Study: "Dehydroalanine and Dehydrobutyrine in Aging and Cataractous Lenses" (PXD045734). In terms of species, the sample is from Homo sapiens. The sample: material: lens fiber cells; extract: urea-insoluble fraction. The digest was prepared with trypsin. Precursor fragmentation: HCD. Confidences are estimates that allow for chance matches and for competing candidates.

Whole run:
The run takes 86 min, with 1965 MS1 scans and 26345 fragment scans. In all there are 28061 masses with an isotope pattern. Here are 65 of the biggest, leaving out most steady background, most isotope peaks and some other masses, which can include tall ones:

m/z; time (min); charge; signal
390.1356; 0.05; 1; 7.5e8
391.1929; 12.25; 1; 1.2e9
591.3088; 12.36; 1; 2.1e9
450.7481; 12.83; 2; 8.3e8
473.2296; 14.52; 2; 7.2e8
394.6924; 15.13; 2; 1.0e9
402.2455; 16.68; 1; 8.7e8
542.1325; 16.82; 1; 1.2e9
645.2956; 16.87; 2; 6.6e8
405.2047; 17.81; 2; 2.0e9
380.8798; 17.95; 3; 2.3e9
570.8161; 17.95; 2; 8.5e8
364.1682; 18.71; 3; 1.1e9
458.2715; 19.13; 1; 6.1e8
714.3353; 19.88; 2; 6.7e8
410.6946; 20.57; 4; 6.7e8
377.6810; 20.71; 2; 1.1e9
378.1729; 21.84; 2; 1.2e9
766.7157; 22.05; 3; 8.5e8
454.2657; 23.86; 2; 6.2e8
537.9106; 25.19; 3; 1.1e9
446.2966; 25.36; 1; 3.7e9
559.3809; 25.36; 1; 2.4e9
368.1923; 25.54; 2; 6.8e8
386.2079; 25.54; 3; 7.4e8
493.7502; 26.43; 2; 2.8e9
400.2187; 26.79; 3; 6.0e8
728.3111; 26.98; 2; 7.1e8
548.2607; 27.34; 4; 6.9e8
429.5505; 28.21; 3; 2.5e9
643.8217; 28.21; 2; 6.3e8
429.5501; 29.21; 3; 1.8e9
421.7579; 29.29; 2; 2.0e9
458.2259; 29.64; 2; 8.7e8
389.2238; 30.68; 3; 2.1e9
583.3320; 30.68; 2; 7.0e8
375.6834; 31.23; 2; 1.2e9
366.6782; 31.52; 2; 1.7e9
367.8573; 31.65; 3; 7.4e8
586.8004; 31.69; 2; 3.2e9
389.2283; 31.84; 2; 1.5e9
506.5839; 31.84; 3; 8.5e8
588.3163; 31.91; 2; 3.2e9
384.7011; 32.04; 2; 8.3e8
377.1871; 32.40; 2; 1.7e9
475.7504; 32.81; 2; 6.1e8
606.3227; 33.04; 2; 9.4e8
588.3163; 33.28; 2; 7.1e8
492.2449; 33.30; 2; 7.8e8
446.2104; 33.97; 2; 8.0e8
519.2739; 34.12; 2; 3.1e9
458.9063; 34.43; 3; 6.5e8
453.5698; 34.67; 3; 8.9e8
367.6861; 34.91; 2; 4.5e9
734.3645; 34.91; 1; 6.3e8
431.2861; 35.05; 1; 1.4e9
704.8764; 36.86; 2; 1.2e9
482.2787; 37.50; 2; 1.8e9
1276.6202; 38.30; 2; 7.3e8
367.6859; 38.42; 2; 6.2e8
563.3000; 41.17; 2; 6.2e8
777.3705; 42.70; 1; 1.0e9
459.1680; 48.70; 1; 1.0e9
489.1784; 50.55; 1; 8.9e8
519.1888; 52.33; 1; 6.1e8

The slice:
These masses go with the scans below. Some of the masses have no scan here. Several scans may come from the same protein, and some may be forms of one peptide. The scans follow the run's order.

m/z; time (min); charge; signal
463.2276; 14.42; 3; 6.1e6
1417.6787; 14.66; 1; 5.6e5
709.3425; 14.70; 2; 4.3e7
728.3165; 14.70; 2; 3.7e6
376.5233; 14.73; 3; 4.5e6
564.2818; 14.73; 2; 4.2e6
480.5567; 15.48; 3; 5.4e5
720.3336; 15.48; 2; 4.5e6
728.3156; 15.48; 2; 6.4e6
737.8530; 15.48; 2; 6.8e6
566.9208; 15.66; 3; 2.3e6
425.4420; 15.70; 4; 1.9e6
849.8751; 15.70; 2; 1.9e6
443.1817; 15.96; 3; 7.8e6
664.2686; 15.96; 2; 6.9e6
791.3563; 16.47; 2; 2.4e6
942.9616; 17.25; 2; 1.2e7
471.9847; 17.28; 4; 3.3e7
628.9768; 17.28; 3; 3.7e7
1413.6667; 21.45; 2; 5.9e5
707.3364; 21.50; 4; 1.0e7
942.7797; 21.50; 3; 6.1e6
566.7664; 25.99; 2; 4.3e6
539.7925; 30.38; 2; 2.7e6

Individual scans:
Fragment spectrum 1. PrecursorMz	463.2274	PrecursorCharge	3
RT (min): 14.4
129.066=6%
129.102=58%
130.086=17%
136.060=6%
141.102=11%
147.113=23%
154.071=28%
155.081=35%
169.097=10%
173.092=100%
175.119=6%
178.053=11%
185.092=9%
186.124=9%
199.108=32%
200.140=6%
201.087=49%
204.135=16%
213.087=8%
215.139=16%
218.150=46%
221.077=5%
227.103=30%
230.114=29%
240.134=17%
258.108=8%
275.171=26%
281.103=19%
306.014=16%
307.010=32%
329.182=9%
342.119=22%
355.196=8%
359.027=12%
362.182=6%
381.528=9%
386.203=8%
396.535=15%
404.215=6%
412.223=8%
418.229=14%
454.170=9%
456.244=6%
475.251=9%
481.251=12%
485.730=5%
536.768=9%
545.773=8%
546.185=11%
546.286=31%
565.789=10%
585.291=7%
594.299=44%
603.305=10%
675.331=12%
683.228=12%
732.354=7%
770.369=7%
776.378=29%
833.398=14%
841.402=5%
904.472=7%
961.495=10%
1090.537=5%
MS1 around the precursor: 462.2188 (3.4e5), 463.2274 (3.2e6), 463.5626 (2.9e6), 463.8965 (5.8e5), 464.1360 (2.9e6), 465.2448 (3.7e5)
Rank 1: AEPEKTEGAAE(cam)AK
Match confidence: 0.65
Alternative assignments: AEPEK(cam)TEGAAEAK - 0.05
Matched peaks for the first candidate: 129.10 = y1-H2O | 130.09 = y1-NH3 | 147.11 = y1 | 173.09 = a2 | 200.14 = y2-H2O | 201.09 = b2 | 218.15 = y2 | 258.11 = int EGA | 355.20 = int PEK | 386.20 = y3-H2O | 396.54 = y11(3+) | 404.22 = y3 | 456.24 = int PEKT | 475.25 = y4 | 481.25 = y9(2+) | 536.77 = y10-H2O(2+) | 545.77 = y10(2+) | 546.29 = y5 | 585.29 = int PEKTE | 594.30 = y11(2+) | 603.31 = y6 | 732.35 = y7 | 833.40 = y8 | 961.50 = y9 | 1090.54 = y10

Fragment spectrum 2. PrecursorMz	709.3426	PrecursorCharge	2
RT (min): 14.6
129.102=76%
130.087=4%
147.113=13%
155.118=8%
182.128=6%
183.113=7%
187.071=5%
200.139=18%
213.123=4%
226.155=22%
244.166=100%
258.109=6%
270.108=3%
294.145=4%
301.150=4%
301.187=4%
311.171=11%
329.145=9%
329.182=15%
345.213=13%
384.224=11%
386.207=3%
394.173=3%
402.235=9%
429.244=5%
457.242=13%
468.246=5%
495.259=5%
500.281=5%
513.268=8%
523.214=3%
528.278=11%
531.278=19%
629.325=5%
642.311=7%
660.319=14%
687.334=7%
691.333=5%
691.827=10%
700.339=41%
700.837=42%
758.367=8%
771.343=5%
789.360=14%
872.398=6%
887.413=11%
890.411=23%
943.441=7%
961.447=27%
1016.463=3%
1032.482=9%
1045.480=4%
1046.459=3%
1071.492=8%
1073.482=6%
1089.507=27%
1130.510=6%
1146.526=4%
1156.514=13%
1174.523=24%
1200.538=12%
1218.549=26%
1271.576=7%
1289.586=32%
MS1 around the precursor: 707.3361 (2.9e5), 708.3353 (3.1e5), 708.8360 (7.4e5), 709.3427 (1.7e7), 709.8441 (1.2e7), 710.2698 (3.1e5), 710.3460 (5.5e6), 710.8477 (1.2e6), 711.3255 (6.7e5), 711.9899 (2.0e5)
Rank 1: KAEGAATEEEGTPK
Match confidence: 0.99
Matched peaks: 129.10 = y1-H2O | 130.09 = y1-NH3 | 147.11 = y1 | 182.13 = b2-H2O | 183.11 = b2-NH3 | 187.07 = int EG | 200.14 = b2 | 226.16 = y2-H2O | 244.17 = y2 | 258.11 = int AEG | 301.15 = int GAAT | 301.19 = a3 | 311.17 = b3-H2O | 329.15 = int AEGA | 329.18 = b3 | 345.21 = y3 | 384.22 = y4-H2O | 386.21 = b4 | 402.24 = y4 | 429.24 = a5 | 457.24 = b5 | 500.28 = a6 | 513.27 = y5-H2O | 528.28 = b6 | 531.28 = y5 | 629.33 = b7 | 642.31 = y6-H2O | 660.32 = y6 | 700.34 = prec-H2O(2+) | 700.84 = prec-NH3(2+) | 758.37 = b8 | 789.36 = y7 | 872.40 = y8-H2O | 887.41 = b9 | 890.41 = y8 | 943.44 = y9-H2O | 961.45 = y9 | 1032.48 = y10 | 1045.48 = a11 | 1071.49 = y11-H2O | 1073.48 = b11 | 1089.51 = y11 | 1146.53 = a12 | 1156.51 = b12-H2O | 1174.52 = b12 | 1200.54 = y12-H2O | 1218.55 = y12 | 1271.58 = b13 | 1289.59 = y13

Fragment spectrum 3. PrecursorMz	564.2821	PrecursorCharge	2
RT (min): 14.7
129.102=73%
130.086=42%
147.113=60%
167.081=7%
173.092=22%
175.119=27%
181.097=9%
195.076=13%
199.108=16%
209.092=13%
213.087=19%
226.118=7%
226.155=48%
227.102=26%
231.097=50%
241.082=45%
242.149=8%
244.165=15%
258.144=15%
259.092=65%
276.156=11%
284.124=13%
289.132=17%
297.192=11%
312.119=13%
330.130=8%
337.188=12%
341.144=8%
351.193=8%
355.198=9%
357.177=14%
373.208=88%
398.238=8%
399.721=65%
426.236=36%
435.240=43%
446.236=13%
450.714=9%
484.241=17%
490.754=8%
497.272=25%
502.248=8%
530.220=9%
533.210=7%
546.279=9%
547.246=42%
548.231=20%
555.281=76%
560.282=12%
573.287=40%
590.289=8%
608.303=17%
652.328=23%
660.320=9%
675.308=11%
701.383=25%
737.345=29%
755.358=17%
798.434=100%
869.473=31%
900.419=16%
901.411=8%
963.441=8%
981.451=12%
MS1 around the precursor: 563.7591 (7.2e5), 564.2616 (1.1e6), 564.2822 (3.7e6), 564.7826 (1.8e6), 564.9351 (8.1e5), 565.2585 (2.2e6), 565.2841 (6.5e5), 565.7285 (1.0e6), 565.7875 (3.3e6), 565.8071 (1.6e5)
Rank 1: EEAPKAEPEK
Match confidence: 0.99
Matched peaks: 129.10 = y1-H2O | 130.09 = y1-NH3 | 147.11 = y1 | 199.11 = int EP-CO | 209.09 = int EP-H2O | 226.16 = int PK | 227.10 = int EP | 231.10 = a2 | 241.08 = b2-H2O | 258.14 = y2-H2O | 259.09 = b2 | 276.16 = y2 | 297.19 = int APK | 312.12 = b3-H2O | 330.13 = b3 | 351.19 = y6(2+) | 355.20 = y3-H2O | 373.21 = y3 | 399.72 = y7(2+) | 426.24 = y8-H2O(2+) | 435.24 = y8(2+) | 484.24 = y4-H2O | 490.75 = y9-H2O(2+) | 502.25 = y4 | 555.28 = b5 | 573.29 = y5 | 608.30 = b6-H2O | 652.33 = int PKAEPE | 701.38 = y6 | 737.35 = b7-H2O | 755.36 = b7 | 798.43 = y7 | 869.47 = y8 | 963.44 = b9-H2O | 981.45 = b9

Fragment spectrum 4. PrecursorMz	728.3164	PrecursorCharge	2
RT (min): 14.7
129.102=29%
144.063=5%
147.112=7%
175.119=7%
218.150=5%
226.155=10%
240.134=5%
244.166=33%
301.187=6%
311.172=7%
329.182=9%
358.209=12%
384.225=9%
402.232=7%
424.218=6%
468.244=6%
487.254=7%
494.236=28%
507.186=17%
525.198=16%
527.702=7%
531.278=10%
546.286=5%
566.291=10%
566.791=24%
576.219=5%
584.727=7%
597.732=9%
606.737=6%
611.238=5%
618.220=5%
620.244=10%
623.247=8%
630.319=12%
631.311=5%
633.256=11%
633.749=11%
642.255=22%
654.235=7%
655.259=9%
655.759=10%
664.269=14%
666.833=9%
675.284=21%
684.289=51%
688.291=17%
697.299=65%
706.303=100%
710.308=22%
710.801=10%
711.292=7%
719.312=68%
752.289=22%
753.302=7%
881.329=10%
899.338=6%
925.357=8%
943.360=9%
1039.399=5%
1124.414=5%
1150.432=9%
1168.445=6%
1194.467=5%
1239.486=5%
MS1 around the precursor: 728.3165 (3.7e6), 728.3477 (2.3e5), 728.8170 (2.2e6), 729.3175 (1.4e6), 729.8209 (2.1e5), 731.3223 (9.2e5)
Rank 1: KAEGAATEEEGTPK with a calcium ion in place of two protons (+37.947 Da); the site is not settled
Match confidence: 0.40
Matched peaks: 129.10 = y1-H2O | 147.11 = y1 | 226.16 = y2-H2O | 244.17 = y2 | 301.19 = a3 | 311.17 = b3-H2O | 329.18 = b3 | 384.23 = y4-H2O | 402.23 = y4 | 527.70 = b10(2+) | 531.28 = y5 | 597.73 = b12-H2O(2+) | 606.74 = b12(2+) | 620.24 = y12-NH3(2+) | 655.26 = b13(2+) | 655.76 = y13-NH3(2+) | 664.27 = y13(2+) | 719.31 = prec-H2O(2+) | 925.36 = b9 | 1194.47 = b12-H2O

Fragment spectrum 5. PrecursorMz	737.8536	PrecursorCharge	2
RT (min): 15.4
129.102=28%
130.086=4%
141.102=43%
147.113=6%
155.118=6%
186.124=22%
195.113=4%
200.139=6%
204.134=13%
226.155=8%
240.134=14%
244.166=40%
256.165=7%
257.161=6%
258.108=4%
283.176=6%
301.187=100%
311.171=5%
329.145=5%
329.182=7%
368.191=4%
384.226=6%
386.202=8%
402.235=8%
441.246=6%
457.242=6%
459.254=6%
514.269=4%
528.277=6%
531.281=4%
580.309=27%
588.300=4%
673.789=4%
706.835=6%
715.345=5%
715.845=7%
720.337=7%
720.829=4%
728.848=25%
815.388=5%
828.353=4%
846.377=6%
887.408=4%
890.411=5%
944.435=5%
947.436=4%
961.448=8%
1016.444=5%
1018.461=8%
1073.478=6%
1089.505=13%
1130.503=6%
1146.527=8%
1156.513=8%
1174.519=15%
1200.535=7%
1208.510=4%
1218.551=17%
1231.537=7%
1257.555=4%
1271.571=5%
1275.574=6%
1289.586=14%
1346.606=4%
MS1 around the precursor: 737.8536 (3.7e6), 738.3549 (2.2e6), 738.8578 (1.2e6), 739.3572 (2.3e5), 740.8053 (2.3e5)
Relative to scan 2, this peptide measures about 57.02 Da heavier. Shared peaks include scan 2's b3, b4, b5, b6, b9, b11, b12 and b13. Moved by the same mass: scan 2's y1 to 204.13, y2 to 301.19, y3 to 402.24, y4 to 459.25, y5 to 588.30.
Rank 1: KAEGAATEEEGTPK(cam)
Match confidence: 0.70
Matched peaks: 186.12 = y1-H2O | 200.14 = b2 | 204.13 = y1 | 258.11 = int AEG | 283.18 = y2-H2O | 301.19 = y2 | 311.17 = b3-H2O | 329.15 = int AEGA | 329.18 = b3 | 368.19 = b4-H2O | 384.23 = y3-H2O | 386.20 = b4 | 402.24 = y3 | 441.25 = y4-H2O | 457.24 = b5 | 459.25 = y4 | 528.28 = b6 | 588.30 = y5 | 728.85 = prec-H2O(2+) | 846.38 = y7 | 887.41 = b9 | 947.44 = y8 | 1016.44 = b10 | 1018.46 = y9 | 1073.48 = b11 | 1089.51 = y10 | 1146.53 = y11 | 1156.51 = b12-H2O | 1174.52 = b12 | 1257.56 = y12-H2O | 1271.57 = b13 | 1275.57 = y12 | 1346.61 = y13

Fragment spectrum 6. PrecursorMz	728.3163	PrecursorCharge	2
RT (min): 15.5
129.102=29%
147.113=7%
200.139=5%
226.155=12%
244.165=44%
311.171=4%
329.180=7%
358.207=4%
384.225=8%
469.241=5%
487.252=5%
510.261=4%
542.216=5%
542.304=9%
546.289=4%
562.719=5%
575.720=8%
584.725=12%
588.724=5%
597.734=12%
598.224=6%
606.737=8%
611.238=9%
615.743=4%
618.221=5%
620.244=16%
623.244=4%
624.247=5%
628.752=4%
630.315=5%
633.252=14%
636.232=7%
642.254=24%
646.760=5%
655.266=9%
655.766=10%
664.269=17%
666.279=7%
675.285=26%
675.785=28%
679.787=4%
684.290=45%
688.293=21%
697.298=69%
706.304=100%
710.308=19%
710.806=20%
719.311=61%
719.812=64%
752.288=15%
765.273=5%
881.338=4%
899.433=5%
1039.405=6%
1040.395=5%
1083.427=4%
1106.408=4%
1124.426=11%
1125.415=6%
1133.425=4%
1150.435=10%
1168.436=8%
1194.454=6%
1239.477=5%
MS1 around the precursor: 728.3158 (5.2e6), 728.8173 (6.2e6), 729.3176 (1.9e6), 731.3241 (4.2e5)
Rank 1: KAEGAATEEEGTPK plus a calcium ion in place of two protons (+37.947 Da), site not determined
Match confidence: 0.40
Matched peaks: 129.10 = y1-H2O | 147.11 = y1 | 200.14 = b2 | 226.16 = y2-H2O | 244.17 = y2 | 311.17 = b3-H2O | 329.18 = b3 | 384.23 = y4-H2O | 510.26 = b6-H2O | 597.73 = b12-H2O(2+) | 598.22 = b12-NH3(2+) | 606.74 = b12(2+) | 620.24 = y12-NH3(2+) | 628.75 = y12(2+) | 655.27 = b13(2+) | 655.77 = b13(2+) M+1 | 664.27 = y13(2+) | 719.31 = prec-H2O(2+) | 719.81 = prec-H2O(2+) M+1 | 1194.45 = b12-H2O | 1239.48 = y12-NH3

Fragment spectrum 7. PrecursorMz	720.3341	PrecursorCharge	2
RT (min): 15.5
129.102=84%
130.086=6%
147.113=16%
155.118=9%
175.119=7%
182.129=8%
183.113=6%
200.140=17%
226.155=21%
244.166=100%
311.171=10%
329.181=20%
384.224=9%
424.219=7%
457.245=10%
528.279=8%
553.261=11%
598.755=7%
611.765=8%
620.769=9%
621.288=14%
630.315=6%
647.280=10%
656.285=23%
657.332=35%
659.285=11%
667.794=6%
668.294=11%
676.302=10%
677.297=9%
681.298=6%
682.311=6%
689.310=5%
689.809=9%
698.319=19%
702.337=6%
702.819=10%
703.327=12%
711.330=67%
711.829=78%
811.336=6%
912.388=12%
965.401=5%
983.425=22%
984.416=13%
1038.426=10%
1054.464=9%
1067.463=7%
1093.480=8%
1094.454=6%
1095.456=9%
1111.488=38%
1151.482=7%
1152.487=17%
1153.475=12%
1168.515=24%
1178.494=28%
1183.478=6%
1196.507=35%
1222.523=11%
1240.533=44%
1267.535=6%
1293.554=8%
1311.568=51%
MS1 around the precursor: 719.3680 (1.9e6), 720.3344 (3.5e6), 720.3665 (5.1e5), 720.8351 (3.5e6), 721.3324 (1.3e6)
Against scan 2, the neutral mass is about 21.98 Da heavier. The peaks in common include that scan's b2, b3, b5, b6, y1 and y2. Shifted by that mass: scan 2's b11 to 1095.46, b12 to 1196.51, b13 to 1293.55, y5 to 553.26, y6 to 682.31.
Rank 1: KAEGAATEEEGTPK, carrying a sodium ion in place of a proton (+21.982 Da) at an undetermined site
Match confidence: 0.90
Matched peaks: 129.10 = y1-H2O | 130.09 = y1-NH3 | 147.11 = y1 | 182.13 = b2-H2O | 183.11 = b2-NH3 | 200.14 = b2 | 226.16 = y2-H2O | 244.17 = y2 | 311.17 = b3-H2O | 329.18 = b3 | 384.22 = y4-H2O | 457.25 = b5 | 528.28 = b6 | 553.26 = y5 | 598.76 = b12(2+) | 611.77 = y12-H2O(2+) | 620.77 = y12(2+) | 647.28 = b13(2+) | 656.29 = y13(2+) | 682.31 = y6 | 711.33 = prec-H2O(2+) | 711.83 = prec-NH3(2+) | 811.34 = y7 | 912.39 = y8 | 983.43 = y9 | 1038.43 = b10 | 1054.46 = y10 | 1067.46 = a11 | 1093.48 = y11-H2O | 1094.45 = y11-NH3 | 1095.46 = b11 | 1111.49 = y11 | 1168.52 = a12 | 1178.49 = b12-H2O | 1196.51 = b12 | 1222.52 = y12-H2O | 1240.53 = y12 | 1293.55 = b13 | 1311.57 = y13

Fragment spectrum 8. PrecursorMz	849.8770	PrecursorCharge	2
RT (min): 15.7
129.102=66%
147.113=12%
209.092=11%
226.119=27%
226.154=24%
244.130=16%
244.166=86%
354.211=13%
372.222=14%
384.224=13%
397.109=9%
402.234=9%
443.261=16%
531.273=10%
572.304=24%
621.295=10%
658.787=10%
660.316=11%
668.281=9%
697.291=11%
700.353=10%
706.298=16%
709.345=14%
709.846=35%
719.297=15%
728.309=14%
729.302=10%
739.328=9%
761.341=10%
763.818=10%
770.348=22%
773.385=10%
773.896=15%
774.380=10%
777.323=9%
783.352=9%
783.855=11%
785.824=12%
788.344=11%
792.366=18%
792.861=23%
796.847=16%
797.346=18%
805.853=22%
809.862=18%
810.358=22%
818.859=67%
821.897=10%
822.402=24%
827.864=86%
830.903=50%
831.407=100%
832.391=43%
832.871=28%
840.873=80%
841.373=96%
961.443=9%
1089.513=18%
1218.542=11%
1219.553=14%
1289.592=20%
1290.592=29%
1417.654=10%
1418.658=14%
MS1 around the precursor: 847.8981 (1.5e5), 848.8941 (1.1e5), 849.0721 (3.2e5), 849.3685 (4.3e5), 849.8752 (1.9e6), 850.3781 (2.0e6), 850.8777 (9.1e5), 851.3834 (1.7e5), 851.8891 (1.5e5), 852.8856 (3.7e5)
Relative to scan 2, this peptide measures about 281.07 Da heavier. The peaks in common include that scan's y2, y4, y5, y6, y9, y11, y12 and y13.
Rank 1: DKKAEGAATEEEGTPK, carrying a calcium ion in place of two protons (+37.947 Da) at an undetermined site
Match confidence: 0.90
Matched peaks: 129.10 = y1-H2O | 147.11 = y1 | 226.12 = int AAT-H2O | 226.15 = y2-H2O | 244.13 = int AAT | 244.17 = y2 | 384.22 = y4-H2O | 402.23 = y4 | 531.27 = y5 | 660.32 = y6 | 700.35 = y14-H2O(2+) | 709.35 = y14(2+) | 719.30 = b14-H2O(2+) | 728.31 = b14(2+) | 773.39 = y15(2+) | 840.87 = prec-H2O(2+) | 841.37 = prec-NH3(2+) | 961.44 = y9 | 1089.51 = y11 | 1218.54 = y12 | 1219.55 = y12 M+1 | 1289.59 = y13 | 1290.59 = y13 M+1 | 1417.65 = y14 | 1418.66 = y14 M+1

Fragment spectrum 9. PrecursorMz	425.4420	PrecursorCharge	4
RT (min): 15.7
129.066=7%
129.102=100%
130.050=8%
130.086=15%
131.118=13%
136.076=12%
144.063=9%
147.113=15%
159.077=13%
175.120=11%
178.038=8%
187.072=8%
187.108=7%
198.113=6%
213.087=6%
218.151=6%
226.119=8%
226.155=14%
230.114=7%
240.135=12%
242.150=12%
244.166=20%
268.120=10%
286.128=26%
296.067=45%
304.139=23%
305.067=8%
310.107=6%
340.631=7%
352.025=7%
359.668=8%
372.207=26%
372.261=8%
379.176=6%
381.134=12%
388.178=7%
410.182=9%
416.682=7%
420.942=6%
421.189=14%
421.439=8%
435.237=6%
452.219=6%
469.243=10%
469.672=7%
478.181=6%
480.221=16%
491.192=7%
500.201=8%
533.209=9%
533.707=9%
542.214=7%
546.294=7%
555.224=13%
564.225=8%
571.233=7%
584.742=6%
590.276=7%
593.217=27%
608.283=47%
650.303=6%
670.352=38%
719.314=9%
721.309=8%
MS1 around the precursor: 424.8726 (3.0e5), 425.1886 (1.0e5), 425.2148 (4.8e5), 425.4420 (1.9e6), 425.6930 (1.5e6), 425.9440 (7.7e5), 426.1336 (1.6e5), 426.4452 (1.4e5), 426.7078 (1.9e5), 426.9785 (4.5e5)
Rank 1: DKKAEGAATEEEGTPK with a calcium ion in place of two protons (+37.947 Da) (unlocalised)
Match confidence: 0.40
Matched peaks: 129.10 = y1-H2O | 130.09 = y1-NH3 | 147.11 = y1 | 226.12 = b2-H2O | 226.16 = y2-H2O | 244.17 = y2 | 340.63 = y6-H2O(2+) | 420.94 = prec-H2O(4+) | 421.19 = prec-NH3(4+) | 421.44 = prec-NH3(4+) M+1 | 491.19 = y9-H2O(2+) | 500.20 = y9(2+) | 555.22 = y11-H2O(2+) | 564.23 = y11(2+) | 584.74 = b11(2+) | 719.31 = y14-H2O(2+)

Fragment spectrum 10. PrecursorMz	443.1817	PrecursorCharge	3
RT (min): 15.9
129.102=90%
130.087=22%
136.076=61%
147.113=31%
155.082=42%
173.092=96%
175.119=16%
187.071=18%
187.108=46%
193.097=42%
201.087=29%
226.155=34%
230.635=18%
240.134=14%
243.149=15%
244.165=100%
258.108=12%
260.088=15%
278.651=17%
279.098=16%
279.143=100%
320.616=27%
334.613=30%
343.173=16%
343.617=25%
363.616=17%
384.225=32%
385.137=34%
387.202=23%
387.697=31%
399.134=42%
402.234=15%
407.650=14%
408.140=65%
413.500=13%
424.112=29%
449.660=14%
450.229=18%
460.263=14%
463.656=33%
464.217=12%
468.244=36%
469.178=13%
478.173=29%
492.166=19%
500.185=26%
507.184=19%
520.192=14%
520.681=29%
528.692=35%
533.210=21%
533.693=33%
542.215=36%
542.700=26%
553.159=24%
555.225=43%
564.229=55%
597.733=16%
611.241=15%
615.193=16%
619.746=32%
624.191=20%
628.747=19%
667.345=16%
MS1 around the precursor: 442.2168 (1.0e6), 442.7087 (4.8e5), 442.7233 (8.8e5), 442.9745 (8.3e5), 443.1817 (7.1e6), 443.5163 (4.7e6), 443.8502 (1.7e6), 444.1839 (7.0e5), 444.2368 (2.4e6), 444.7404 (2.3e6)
Relative to scan 8, the neutral mass is about 371.22 Da lighter. The peaks in common include that scan's y1, y2 and y4.
Rank 1: AEGAATEEEGTPK with a calcium ion in place of two protons (+37.947 Da) (unlocalised)
Match confidence: 0.90
Matched peaks: 129.10 = y1-H2O | 130.09 = y1-NH3 | 147.11 = y1 | 173.09 = a2 | 201.09 = b2 | 226.16 = y2-H2O | 244.17 = y2 | 258.11 = b3 | 384.23 = y4-H2O | 402.23 = y4 | 555.23 = y11-H2O(2+) | 564.23 = y11(2+) | 619.75 = y12-H2O(2+) | 628.75 = y12(2+)

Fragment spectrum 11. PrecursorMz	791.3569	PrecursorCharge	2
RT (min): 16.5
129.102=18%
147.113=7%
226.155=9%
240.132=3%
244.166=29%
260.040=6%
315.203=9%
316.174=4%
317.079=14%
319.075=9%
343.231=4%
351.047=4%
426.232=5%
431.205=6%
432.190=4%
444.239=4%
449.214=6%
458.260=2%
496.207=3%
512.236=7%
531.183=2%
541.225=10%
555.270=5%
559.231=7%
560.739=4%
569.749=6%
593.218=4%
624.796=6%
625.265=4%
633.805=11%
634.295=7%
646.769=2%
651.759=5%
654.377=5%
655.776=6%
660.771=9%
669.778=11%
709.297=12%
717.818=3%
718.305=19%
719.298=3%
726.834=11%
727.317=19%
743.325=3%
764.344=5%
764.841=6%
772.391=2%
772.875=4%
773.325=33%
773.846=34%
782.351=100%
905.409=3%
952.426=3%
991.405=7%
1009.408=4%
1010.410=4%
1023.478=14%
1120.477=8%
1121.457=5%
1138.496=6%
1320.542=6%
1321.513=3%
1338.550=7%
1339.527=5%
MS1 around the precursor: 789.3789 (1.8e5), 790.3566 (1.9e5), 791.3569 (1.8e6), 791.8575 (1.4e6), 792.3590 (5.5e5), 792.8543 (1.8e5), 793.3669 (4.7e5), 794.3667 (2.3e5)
Rank 1: EGEKDAAAAKEEAPK, carrying a calcium ion in place of two protons (+37.947 Da) at an undetermined site
Match confidence: 0.90
Matched peaks: 129.10 = y1-H2O | 147.11 = y1 | 226.16 = y2-H2O | 244.17 = y2 | 315.20 = y3 | 426.23 = y4-H2O | 444.24 = y4 | 512.24 = y10(2+) | 541.23 = b5-H2O | 559.23 = b5 | 560.74 = b11-H2O(2+) | 593.22 = y5-H2O | 624.80 = y12-H2O(2+) | 633.81 = y12(2+) | 660.77 = b13-H2O(2+) | 669.78 = b13(2+) | 709.30 = b14-H2O(2+) | 718.31 = b14(2+) | 726.83 = y14(2+) | 782.35 = prec-H2O(2+) | 1023.48 = y10 | 1121.46 = b11-NH3 | 1138.50 = y11 | 1320.54 = b13-H2O | 1321.51 = b13-NH3 | 1338.55 = b13

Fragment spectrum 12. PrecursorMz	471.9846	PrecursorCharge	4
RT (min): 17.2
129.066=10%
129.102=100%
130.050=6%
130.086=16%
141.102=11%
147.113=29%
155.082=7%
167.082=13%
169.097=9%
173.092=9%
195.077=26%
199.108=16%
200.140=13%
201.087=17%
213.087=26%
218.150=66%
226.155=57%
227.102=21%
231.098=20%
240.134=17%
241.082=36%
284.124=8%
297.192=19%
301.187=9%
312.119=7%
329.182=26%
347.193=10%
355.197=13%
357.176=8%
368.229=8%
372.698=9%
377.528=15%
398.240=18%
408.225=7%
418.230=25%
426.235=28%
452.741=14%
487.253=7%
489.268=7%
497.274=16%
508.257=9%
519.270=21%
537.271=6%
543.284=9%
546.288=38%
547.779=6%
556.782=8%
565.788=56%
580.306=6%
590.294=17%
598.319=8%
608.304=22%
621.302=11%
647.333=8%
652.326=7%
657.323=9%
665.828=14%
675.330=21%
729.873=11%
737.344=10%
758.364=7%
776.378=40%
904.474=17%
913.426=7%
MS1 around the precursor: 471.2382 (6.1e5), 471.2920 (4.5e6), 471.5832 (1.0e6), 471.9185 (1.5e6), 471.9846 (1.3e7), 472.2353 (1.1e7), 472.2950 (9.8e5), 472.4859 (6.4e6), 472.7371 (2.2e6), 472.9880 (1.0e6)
Rank 1: EEAPKAEPEKTEGAAEAK
Match confidence: 0.99
Matched peaks: 129.07 = int GA | 129.10 = y1-H2O | 130.09 = y1-NH3 | 141.10 = int AP-CO | 147.11 = y1 | 169.10 = int AP | 173.09 = int EA-CO | 199.11 = int EP-CO | 200.14 = y2-H2O | 201.09 = int EA | 218.15 = y2 | 226.16 = int PK | 227.10 = int EP | 231.10 = a2 | 241.08 = b2-H2O | 297.19 = int APK | 312.12 = b3-H2O | 329.18 = y3-H2O | 347.19 = y3 | 355.20 = int PEK | 368.23 = int APKA | 377.53 = y11(3+) | 418.23 = y4 | 426.24 = int EAPK | 452.74 = y9(2+) | 489.27 = y5 | 508.26 = y10-H2O(2+) | 519.27 = y15(3+) | 537.27 = b5-H2O | 546.29 = y6 | 556.78 = y11-H2O(2+) | 565.79 = y11(2+) | 608.30 = b6-H2O | 621.30 = y12-H2O(2+) | 652.33 = int PKAEPE | 657.32 = y7-H2O | 665.83 = y13(2+) | 675.33 = y7 | 729.87 = y14(2+) | 737.34 = b7-H2O | 758.36 = y8-H2O | 776.38 = y8 | 904.47 = y9

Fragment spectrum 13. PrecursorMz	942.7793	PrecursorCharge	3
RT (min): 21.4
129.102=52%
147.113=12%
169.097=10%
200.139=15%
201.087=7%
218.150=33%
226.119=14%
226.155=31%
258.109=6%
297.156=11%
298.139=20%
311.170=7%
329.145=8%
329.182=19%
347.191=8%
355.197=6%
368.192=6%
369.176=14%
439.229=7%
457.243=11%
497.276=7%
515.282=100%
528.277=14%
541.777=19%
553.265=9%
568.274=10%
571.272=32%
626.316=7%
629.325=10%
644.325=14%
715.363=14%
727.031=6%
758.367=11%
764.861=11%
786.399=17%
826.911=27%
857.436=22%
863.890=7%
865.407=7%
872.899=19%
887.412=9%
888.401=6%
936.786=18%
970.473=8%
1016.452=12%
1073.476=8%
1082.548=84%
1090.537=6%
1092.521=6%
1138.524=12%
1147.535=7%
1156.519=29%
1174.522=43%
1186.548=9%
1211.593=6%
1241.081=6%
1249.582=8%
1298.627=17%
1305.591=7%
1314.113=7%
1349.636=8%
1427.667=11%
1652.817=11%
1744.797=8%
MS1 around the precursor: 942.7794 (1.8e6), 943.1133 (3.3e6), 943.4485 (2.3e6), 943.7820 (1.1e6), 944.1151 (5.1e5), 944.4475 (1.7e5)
Compared with scan 2, the neutral mass is about 1408.65 Da heavier. The peaks in common include scan 2's b5, b6, b7, b8, b9, b11, b12 and y1. Shifted by that mass: that scan's y2 to 1652.82 (y16 here).
Rank 1: KAEGAATEEEGTPKESEPQAAAEPAEAK
Match confidence: 0.99
Matched peaks: 129.10 = y1-H2O | 147.11 = y1 | 169.10 = int PA | 200.14 = b2 | 201.09 = int AE | 218.15 = y2 | 226.12 = int PQ | 226.16 = int PK | 258.11 = int AEG | 297.16 = int PQA | 298.14 = int AEP | 311.17 = b3-H2O | 329.15 = int AEGA | 329.18 = b3 | 347.19 = y3 | 355.20 = int PKE | 368.19 = b4-H2O | 369.18 = b4-NH3 | 439.23 = b5-H2O | 457.24 = b5 | 497.28 = y5-H2O | 515.28 = y5 | 528.28 = b6 | 541.78 = y11(2+) | 568.27 = int PQAAAE | 571.27 = int PKESE | 626.32 = y6-H2O | 629.33 = b7 | 644.33 = y6 | 715.36 = y7 | 758.37 = b8 | 764.86 = b15(2+) | 786.40 = y8 | 826.91 = y16(2+) | 857.44 = y9 | 863.89 = b17-H2O(2+) | 872.90 = b17(2+) | 887.41 = b9 | 936.79 = prec-H2O(3+) | 970.47 = y19(2+) | 1016.45 = b10 | 1073.48 = b11 | 1082.55 = y11 | 1147.54 = b23-H2O(2+) | 1174.52 = b12 | 1211.59 = y12 | 1249.58 = y25(2+) | 1298.63 = y13 | 1305.59 = y26-NH3(2+) | 1314.11 = y26(2+) | 1427.67 = y14 | 1652.82 = y16 | 1744.80 = b17

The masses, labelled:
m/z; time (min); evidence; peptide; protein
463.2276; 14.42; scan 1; AEPEKTEGAAE(cam)AK (uncertain); BASP1, if the peptide is right
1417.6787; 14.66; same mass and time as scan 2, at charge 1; KAEGAATEEEGTPK; BASP1
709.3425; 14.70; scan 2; KAEGAATEEEGTPK; BASP1
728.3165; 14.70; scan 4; KAEGAATEEEGTPK + a calcium ion in place of two protons (+37.947 Da) (site open) (only a guess); BASP1, if the peptide is right
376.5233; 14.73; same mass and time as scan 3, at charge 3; EEAPKAEPEK; BASP1
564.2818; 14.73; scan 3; EEAPKAEPEK; BASP1
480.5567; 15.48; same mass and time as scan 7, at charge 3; KAEGAATEEEGTPK and a sodium ion in place of a proton (+21.982 Da), position not fixed by the fragments; BASP1
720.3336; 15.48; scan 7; KAEGAATEEEGTPK plus a sodium ion in place of a proton (+21.982 Da), site not determined; BASP1
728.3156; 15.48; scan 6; KAEGAATEEEGTPK, carrying a calcium ion in place of two protons (+37.947 Da) at an undetermined site (only a guess); BASP1, if the peptide is right
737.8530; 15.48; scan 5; KAEGAATEEEGTPK(cam) (uncertain); BASP1, if the peptide is right
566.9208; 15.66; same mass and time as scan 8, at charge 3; DKKAEGAATEEEGTPK + a calcium ion in place of two protons (+37.947 Da) (site open); BASP1
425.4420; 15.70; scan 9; DKKAEGAATEEEGTPK plus a calcium ion in place of two protons (+37.947 Da), site not determined (only a guess); BASP1, if the peptide is right
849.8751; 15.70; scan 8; DKKAEGAATEEEGTPK, carrying a calcium ion in place of two protons (+37.947 Da) at an undetermined site; BASP1
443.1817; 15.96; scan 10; AEGAATEEEGTPK and a calcium ion in place of two protons (+37.947 Da), position not fixed by the fragments; BASP1
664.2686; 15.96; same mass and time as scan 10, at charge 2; AEGAATEEEGTPK with a calcium ion in place of two protons (+37.947 Da); the site is not settled; BASP1
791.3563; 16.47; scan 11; EGEKDAAAAKEEAPK with a calcium ion in place of two protons (+37.947 Da) (unlocalised); BASP1
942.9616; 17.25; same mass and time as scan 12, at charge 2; EEAPKAEPEKTEGAAEAK; BASP1
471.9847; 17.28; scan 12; EEAPKAEPEKTEGAAEAK; BASP1
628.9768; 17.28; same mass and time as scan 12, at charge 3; EEAPKAEPEKTEGAAEAK; BASP1
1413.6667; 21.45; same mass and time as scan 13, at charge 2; KAEGAATEEEGTPKESEPQAAAEPAEAK; BASP1
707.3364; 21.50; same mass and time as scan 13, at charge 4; KAEGAATEEEGTPKESEPQAAAEPAEAK; BASP1
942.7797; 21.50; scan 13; KAEGAATEEEGTPKESEPQAAAEPAEAK; BASP1
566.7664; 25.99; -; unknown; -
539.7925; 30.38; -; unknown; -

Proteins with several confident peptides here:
- Scans 2, 3, 7, 8, 10, 11, 12 and 13: 7 peptides of Brain acid soluble protein 1 (BASP1, P80723). These scans cover residues 23-52 and 70-97 of its 227 residues. Scans 1, 4, 5, 6 and 9 may belong here too.